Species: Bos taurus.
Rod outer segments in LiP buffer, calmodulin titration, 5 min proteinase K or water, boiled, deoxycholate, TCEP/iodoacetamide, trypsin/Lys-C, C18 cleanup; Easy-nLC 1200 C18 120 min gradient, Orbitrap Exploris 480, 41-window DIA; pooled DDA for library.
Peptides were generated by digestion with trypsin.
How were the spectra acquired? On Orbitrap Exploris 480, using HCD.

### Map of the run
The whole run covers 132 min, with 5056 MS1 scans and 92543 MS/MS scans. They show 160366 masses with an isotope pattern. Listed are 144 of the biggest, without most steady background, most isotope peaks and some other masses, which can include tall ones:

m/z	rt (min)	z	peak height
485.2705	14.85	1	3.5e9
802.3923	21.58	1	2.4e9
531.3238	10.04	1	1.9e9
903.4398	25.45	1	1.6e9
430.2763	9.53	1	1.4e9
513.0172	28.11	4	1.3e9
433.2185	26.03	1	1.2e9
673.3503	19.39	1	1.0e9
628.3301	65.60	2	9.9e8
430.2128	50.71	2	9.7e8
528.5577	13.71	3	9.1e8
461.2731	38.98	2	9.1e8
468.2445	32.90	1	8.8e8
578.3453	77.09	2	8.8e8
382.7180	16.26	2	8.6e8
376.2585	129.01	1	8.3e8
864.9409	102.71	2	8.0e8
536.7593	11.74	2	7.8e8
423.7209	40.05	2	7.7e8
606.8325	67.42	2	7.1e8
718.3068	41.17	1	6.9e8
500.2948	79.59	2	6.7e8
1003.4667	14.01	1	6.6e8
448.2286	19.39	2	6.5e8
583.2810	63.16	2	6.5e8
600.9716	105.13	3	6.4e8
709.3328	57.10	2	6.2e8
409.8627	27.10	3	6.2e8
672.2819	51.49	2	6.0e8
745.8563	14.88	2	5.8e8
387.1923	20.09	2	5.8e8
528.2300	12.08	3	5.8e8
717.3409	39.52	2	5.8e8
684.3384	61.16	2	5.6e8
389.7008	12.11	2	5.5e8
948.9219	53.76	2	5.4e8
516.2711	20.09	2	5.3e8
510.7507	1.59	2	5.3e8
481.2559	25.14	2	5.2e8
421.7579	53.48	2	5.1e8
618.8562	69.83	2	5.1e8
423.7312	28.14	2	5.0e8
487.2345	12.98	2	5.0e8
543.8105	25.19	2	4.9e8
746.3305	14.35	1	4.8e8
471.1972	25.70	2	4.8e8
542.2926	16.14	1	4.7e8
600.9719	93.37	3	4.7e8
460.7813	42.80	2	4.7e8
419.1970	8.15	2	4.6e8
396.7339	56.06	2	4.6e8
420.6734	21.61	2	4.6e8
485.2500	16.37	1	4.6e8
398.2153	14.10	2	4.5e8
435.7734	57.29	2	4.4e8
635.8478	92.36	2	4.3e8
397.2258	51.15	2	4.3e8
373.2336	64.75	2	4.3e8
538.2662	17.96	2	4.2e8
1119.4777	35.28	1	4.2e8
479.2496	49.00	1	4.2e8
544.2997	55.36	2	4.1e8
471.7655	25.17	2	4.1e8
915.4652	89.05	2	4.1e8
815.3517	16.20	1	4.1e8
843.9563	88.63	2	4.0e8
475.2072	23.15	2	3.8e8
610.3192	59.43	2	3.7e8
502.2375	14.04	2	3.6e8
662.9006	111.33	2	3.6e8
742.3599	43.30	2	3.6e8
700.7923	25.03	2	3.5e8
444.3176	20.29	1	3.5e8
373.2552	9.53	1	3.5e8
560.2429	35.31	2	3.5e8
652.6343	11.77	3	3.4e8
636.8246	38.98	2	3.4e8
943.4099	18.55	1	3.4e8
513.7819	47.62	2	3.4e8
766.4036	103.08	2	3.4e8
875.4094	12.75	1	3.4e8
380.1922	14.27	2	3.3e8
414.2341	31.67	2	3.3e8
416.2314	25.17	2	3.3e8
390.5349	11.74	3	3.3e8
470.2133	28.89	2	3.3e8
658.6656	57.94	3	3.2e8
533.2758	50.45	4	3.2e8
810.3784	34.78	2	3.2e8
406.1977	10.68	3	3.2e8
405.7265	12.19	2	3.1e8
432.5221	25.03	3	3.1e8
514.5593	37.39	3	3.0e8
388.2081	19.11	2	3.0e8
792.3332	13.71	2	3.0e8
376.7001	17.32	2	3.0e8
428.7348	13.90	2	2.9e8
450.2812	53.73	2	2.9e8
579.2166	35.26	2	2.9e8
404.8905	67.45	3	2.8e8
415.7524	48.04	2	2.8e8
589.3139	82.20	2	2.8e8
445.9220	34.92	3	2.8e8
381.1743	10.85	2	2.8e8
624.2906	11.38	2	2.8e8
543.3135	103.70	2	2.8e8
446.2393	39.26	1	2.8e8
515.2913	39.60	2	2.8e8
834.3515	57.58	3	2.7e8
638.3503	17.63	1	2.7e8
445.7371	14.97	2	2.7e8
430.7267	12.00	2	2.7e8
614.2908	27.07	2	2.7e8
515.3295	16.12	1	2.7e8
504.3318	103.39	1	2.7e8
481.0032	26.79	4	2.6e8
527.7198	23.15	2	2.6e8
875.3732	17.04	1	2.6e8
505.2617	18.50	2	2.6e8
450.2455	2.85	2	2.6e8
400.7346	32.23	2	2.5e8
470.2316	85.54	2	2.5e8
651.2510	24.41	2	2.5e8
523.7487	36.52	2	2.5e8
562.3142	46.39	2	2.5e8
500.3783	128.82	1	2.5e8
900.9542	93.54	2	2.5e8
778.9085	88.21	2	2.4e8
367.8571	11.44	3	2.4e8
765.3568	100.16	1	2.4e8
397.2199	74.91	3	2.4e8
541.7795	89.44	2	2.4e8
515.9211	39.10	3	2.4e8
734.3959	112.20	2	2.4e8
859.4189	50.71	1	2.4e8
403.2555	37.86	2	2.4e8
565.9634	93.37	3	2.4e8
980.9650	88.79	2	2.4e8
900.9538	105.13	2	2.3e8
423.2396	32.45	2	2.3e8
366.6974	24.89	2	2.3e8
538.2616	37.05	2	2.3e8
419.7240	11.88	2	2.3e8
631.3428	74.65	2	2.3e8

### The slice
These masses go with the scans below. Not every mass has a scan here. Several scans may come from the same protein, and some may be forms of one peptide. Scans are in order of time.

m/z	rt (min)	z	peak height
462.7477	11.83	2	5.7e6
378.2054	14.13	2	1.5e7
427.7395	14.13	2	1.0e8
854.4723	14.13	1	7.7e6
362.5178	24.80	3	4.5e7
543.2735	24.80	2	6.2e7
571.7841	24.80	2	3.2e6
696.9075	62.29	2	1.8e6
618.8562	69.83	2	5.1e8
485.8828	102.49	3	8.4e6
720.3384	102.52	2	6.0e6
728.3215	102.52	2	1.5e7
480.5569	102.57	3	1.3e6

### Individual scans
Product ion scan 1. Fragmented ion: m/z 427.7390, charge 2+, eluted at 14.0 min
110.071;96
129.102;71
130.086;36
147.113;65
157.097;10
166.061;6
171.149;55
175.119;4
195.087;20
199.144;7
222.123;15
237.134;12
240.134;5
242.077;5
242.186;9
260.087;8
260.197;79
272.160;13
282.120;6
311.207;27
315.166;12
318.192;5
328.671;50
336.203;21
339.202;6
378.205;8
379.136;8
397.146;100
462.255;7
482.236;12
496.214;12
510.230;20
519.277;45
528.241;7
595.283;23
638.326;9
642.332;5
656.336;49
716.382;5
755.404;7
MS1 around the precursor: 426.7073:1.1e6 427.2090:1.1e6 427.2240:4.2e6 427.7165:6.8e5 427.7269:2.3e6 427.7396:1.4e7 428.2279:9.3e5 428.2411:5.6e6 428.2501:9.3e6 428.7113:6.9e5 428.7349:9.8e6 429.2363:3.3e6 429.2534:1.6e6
Best match: VVHGSDLK
Match confidence: 99%
Protein: Sodium/potassium-transporting ATPase subunit alpha-1 (ATP1A1, Q08DA1) (or a close relative)
Ions assigned: H immonium 110.071, y1-H2O 129.102, y1-NH3 130.086, y1 147.113, a2 171.149, internal HG 195.087, b2 199.144, internal VH 237.134, internal GSD-H2O 242.077, y2-H2O 242.186, internal GSD 260.087, y2 260.197, internal HGS 282.120, b3-H2O 318.192, y6²⁺ 328.671, b3 336.203, y7²⁺ 378.205, internal HGSD 397.146, y4 462.255, y5 519.277, b6 595.283, y6-H2O 638.326, y6 656.336, y7 755.404

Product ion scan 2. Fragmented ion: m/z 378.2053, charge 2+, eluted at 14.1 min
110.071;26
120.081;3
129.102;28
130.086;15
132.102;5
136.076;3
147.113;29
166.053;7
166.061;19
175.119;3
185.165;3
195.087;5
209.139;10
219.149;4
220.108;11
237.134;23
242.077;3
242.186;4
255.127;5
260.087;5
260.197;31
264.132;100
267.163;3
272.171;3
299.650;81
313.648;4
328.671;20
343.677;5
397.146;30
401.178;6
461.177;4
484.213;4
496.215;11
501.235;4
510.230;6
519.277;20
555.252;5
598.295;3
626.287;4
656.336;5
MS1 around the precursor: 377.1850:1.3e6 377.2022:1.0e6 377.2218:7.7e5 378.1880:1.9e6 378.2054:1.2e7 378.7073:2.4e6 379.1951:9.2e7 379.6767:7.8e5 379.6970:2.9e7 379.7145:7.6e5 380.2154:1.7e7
Compared with scan 1, the neutral mass is about 99.07 Da lighter. The two peak together, so the shorter may have broken off the longer in the ion source. The peaks in common include that scan's y1, y2, y5, y6 and y6²⁺. Shifted by that mass: scan 1's b3 to 237.134 (b2 here), b6 to 496.215 (b5 here).
Best match: VHGSDLK
Match confidence: 95%
Protein: Sodium/potassium-transporting ATPase subunit alpha-1 (ATP1A1, Q08DA1) (or a close relative)
Ions assigned: H immonium 110.071, y1-H2O 129.102, y1-NH3 130.086, y1 147.113, a2 209.139, b2 237.134, internal GSD-H2O 242.077, y2-H2O 242.186, internal GSD 260.087, y2 260.197, y6²⁺ 328.671, internal HGSD 397.146, b5 496.215, y5 519.277, y6 656.336

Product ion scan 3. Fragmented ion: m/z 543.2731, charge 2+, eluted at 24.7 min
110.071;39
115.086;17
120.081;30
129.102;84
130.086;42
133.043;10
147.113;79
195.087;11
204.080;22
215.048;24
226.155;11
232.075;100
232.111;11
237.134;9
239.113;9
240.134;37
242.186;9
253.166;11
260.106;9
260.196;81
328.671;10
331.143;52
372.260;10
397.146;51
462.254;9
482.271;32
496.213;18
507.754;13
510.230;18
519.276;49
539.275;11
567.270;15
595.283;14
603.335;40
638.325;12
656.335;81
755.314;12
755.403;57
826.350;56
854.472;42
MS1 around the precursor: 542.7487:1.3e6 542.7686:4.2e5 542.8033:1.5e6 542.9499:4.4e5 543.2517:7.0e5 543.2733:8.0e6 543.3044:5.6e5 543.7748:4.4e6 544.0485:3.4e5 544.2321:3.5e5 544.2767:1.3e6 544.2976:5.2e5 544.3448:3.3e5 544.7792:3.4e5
Against scan 1, the neutral mass is about 231.07 Da heavier. The peaks in common include that scan's y1, y2, y4, y5, y6, y6²⁺ and y7. Shifted by that mass: that scan's b3 to 567.270 (b5 here), b6 to 826.350 (b8 here).
Best match: AC(cam)VVHGSDLK
Match confidence: 99%
Protein: Sodium/potassium-transporting ATPase subunit alpha-1 (ATP1A1, Q08DA1) (or a close relative)
Ions assigned: H immonium 110.071, y1-H2O 129.102, y1-NH3 130.086, C(cam) immonium 133.043, y1 147.113, internal HG 195.087, a2 204.080, b2 232.075, internal C(cam)V-CO 232.111, internal VH 237.134, y2-H2O 242.186, internal C(cam)V 260.106, y2 260.196, y6²⁺ 328.671, b3 331.143, internal HGSD 397.146, y4 462.254, y9²⁺ 507.754, y5 519.276, a5 539.275, b5 567.270, y6-H2O 638.325, y6 656.335, y7 755.403, b8 826.350, y8 854.472

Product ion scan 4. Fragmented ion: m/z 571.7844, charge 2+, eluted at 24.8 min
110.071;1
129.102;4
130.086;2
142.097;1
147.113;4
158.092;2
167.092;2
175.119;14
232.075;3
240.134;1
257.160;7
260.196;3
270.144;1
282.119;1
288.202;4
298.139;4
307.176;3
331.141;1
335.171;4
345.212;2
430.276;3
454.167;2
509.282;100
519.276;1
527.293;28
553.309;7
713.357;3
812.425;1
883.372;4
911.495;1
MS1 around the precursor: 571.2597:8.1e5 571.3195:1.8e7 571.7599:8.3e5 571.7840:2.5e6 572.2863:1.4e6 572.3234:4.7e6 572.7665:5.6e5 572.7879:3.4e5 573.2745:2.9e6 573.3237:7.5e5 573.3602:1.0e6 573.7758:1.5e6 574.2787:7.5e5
Best match: AC(cam)VVH(cam)GSDLK
Match confidence: 35%
Other contenders: other [65%]
Protein: Sodium/potassium-transporting ATPase subunit alpha-1 (ATP1A1, Q08DA1) (or a close relative), if the peptide is right
Ions assigned: H immonium 110.071, y1-H2O 129.102, y1-NH3 130.086, y1 147.113, b2 232.075, y2 260.196, b3 331.141, y5 519.276, y6 713.357, y7 812.425, b8 883.372, y8 911.495

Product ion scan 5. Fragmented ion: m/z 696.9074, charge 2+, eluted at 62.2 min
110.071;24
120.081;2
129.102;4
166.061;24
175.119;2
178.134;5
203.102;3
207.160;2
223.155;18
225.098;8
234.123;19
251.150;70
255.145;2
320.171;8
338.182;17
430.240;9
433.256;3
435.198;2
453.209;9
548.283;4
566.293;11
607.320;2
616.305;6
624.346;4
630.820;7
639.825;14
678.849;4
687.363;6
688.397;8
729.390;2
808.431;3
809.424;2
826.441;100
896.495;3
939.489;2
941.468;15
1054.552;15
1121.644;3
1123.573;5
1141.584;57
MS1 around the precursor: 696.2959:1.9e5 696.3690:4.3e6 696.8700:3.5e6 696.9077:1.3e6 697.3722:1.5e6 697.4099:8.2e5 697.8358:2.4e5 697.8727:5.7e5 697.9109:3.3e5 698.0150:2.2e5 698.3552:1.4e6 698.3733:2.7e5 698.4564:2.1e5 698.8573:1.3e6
Best match: RLNIPVSQVNPR
Match confidence: 55%
Other contenders: other [45%]
Protein: Sodium/potassium-transporting ATPase subunit alpha-1 (ATP1A1, Q08DA1) (or a close relative), if the peptide is right
Ions assigned: y1 175.119, y2-NH3 255.145, precursor-NH3²⁺ 688.397, y8 896.495, b10 1121.644

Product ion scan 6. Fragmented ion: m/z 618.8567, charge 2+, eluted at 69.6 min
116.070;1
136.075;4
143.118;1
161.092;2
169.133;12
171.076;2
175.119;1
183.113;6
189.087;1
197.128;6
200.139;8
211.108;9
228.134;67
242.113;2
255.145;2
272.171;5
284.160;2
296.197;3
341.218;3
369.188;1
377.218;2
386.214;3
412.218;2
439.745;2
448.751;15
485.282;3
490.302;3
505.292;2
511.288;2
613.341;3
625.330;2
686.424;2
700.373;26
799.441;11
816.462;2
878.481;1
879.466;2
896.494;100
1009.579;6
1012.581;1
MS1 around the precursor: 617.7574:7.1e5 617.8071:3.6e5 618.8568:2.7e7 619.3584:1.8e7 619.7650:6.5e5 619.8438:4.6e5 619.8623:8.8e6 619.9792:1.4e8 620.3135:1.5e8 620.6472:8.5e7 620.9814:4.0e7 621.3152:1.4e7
Best match: LNIPVSQVNPR
Match confidence: 99%
Protein: Sodium/potassium-transporting ATPase subunit alpha-1 (ATP1A1, Q08DA1) (or a close relative)
Ions assigned: internal PV-CO 169.133, y1 175.119, internal PV 197.128, a2 200.139, b2-NH3 211.108, b2 228.134, y2-NH3 255.145, y2 272.171, internal PVS 284.160, b3 341.218, y3-NH3 369.188, y3 386.214, internal PVSQ 412.218, y8-H2O²⁺ 439.745, y8²⁺ 448.751, y4 485.282, y9²⁺ 505.292, internal PVSQV 511.288, y5 613.341, internal PVSQVN 625.330, y6 700.373, y7 799.441, y8-H2O 878.481, y8-NH3 879.466, y8 896.494, y9 1009.579

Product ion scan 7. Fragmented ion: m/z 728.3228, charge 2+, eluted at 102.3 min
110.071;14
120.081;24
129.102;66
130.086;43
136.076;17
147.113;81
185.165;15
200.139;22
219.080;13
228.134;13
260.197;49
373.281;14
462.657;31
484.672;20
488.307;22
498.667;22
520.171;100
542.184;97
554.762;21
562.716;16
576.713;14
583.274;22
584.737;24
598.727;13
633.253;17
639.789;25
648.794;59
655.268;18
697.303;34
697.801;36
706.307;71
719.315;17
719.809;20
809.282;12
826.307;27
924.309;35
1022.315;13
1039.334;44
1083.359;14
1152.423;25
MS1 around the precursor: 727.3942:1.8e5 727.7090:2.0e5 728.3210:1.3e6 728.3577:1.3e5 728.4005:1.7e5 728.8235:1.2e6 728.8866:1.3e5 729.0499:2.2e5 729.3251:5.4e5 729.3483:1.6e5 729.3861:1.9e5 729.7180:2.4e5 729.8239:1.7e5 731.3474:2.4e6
Best match: DMTPEQLDDILK + a calcium ion in place of two protons (+37.947 Da) (site open)
Match confidence: 40%
Other contenders: other [60%]
Protein: Sodium/potassium-transporting ATPase subunit alpha-1 (ATP1A1, Q08DA1), if the peptide is right
Ions assigned: y1-H2O 129.102, y1-NH3 130.086, y1 147.113, a2 219.080, y2 260.197, y3 373.281, y4 488.307, y9²⁺ 554.762, precursor-H2O²⁺ 719.315, precursor-NH3²⁺ 719.809, b9 1083.359

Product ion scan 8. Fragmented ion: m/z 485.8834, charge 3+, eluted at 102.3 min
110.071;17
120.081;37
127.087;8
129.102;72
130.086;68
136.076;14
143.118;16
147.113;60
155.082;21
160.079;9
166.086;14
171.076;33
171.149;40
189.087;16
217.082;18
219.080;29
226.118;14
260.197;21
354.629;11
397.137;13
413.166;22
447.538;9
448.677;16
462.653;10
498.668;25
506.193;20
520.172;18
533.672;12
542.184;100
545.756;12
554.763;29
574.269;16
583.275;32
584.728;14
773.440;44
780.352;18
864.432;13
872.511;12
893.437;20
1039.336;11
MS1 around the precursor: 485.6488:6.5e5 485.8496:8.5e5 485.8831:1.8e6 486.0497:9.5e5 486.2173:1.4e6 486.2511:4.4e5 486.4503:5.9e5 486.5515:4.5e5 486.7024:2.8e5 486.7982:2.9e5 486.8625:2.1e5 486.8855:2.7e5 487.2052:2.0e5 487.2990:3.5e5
Best match: DMTPEQLDDILK, carrying a calcium ion in place of two protons (+37.947 Da) at an undetermined site
Match confidence: 40%
Other contenders: other [60%]
Protein: Sodium/potassium-transporting ATPase subunit alpha-1 (ATP1A1, Q08DA1), if the peptide is right
Ions assigned: y1-H2O 129.102, y1-NH3 130.086, y1 147.113, a2 219.080, y2 260.197, y11³⁺ 447.538, internal PE(ca)QL 506.193, y9-H2O²⁺ 545.756, y9²⁺ 554.763

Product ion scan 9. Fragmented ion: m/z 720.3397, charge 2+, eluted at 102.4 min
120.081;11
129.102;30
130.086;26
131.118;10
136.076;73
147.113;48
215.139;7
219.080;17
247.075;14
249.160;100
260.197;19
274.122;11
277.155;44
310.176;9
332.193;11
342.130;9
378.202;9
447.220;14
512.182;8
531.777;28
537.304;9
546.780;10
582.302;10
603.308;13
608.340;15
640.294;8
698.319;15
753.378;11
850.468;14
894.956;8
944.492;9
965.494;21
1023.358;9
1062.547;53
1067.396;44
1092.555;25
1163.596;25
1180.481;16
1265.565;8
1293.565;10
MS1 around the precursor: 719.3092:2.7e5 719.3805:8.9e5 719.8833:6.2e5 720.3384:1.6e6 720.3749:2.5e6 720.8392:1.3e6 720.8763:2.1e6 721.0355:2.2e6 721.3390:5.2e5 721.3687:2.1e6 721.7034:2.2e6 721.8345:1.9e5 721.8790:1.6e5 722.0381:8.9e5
Best match: DMTPEQLDDILK with a sodium ion in place of a proton (+21.982 Da); the site is not settled
Match confidence: 40%
Other contenders: other [60%]
Protein: Sodium/potassium-transporting ATPase subunit alpha-1 (ATP1A1, Q08DA1), if the peptide is right
Ions assigned: y1-H2O 129.102, y1-NH3 130.086, y1 147.113, a2 219.080, b2 247.075, y2 260.197, y9²⁺ 546.780, b9 1067.396, y9 1092.555, b10 1180.481, a11 1265.565, b11 1293.565

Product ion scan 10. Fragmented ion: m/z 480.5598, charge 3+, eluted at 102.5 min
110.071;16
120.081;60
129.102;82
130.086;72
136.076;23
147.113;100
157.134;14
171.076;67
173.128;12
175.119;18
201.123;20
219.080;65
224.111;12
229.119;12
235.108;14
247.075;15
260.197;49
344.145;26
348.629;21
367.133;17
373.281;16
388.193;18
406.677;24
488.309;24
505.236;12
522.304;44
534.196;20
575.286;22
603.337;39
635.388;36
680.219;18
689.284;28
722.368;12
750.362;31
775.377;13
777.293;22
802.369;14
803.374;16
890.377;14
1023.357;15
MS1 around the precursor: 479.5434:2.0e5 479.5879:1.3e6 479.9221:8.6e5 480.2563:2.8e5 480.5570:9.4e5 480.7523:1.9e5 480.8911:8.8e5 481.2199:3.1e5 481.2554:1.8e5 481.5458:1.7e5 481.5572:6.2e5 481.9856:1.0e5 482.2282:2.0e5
Best match: DMTPEQLDDILK plus a sodium ion in place of a proton (+21.982 Da), site not determined
Match confidence: 90%
Protein: Sodium/potassium-transporting ATPase subunit alpha-1 (ATP1A1, Q08DA1)
Ions assigned: y1-H2O 129.102, y1-NH3 130.086, y1 147.113, a2 219.080, b2 247.075, y2 260.197, internal LDD 344.145, y3 373.281, y4 488.309, y5 603.337

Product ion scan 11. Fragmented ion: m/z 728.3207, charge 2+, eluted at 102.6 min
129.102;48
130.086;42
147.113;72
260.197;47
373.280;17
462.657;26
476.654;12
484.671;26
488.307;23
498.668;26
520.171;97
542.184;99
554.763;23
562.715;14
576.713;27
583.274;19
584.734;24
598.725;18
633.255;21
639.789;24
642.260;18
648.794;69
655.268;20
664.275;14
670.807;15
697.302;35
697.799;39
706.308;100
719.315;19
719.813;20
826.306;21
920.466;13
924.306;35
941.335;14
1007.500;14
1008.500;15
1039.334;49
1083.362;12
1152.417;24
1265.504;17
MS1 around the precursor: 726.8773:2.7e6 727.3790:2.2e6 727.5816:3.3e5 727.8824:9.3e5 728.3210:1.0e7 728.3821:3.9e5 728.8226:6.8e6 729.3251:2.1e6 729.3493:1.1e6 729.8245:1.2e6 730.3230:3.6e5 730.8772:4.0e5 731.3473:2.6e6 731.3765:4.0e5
Relative to scan 10, this peptide measures about 15.97 Da heavier. The peaks in common include scan 10's y1, y2, y3 and y4.
Best match: DMTPEQLDDILK + a calcium ion in place of two protons (+37.947 Da) (site open)
Match confidence: 90%
Protein: Sodium/potassium-transporting ATPase subunit alpha-1 (ATP1A1, Q08DA1)
Ions assigned: y1-H2O 129.102, y1-NH3 130.086, y1 147.113, y2 260.197, y3 373.280, y4 488.307, y9²⁺ 554.763, y11²⁺ 670.807, precursor-H2O²⁺ 719.315, precursor-NH3²⁺ 719.813, b9 1083.362

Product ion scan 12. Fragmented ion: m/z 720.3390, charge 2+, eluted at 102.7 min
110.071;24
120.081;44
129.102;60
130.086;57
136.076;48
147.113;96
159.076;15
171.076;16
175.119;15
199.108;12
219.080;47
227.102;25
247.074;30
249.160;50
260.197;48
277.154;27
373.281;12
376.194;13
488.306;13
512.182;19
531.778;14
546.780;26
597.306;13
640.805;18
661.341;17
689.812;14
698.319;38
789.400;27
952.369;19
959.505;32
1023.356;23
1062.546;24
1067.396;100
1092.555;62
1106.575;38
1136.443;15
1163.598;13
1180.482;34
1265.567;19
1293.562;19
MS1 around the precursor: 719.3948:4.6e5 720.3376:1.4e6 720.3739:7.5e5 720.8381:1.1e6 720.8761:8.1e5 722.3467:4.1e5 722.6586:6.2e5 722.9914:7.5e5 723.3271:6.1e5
The same neutral mass as scan 10, in a different charge state and at about the same time. A modification may sit on another residue here, which would move the fragments between the two sites. The peaks in common include scan 10's b2, y1, y2, y3 and y4.
Best match: DMTPEQLDDILK and a sodium ion in place of a proton (+21.982 Da), position not fixed by the fragments
Match confidence: 90%
Protein: Sodium/potassium-transporting ATPase subunit alpha-1 (ATP1A1, Q08DA1)
Ions assigned: y1-H2O 129.102, y1-NH3 130.086, y1 147.113, internal TP 199.108, a2 219.080, internal PE 227.102, b2 247.074, y2 260.197, y3 373.281, y4 488.306, y9²⁺ 546.780, y10²⁺ 597.306, b8 952.369, b9 1067.396, y9 1092.555, b10 1180.482, a11 1265.567, b11 1293.562

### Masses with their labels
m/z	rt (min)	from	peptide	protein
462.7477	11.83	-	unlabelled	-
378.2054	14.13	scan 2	VHGSDLK	ATP1A1 (or a close relative)
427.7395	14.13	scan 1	VVHGSDLK	ATP1A1 (or a close relative)
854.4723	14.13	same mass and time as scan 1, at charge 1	VVHGSDLK	ATP1A1 (or a close relative)
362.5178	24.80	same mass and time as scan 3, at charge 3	AC(cam)VVHGSDLK	ATP1A1 (or a close relative)
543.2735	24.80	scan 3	AC(cam)VVHGSDLK	ATP1A1 (or a close relative)
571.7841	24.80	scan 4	AC(cam)VVH(cam)GSDLK (only a guess)	ATP1A1 (or a close relative), if the peptide is right
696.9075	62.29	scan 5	RLNIPVSQVNPR (uncertain)	ATP1A1 (or a close relative), if the peptide is right
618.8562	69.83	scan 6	LNIPVSQVNPR	ATP1A1 (or a close relative)
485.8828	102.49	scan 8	DMTPEQLDDILK and a calcium ion in place of two protons (+37.947 Da), position not fixed by the fragments (only a guess)	ATP1A1, if the peptide is right
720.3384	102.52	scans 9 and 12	DMTPEQLDDILK and a sodium ion in place of a proton (+21.982 Da), position not fixed by the fragments	ATP1A1
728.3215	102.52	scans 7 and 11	DMTPEQLDDILK plus a calcium ion in place of two protons (+37.947 Da), site not determined	ATP1A1
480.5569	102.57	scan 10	DMTPEQLDDILK with a sodium ion in place of a proton (+21.982 Da); the site is not settled	ATP1A1

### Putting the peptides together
- Scans 1, 2, 3, 6, 10, 11 and 12: 5 peptides of Sodium/potassium-transporting ATPase subunit alpha-1 (ATP1A1, Q08DA1). These scans cover residues 646-656 and 660-681 of its 1021 residues. 4 of the peptides could also come from a close relative. Scans 4, 5, 7, 8 and 9 may belong here too.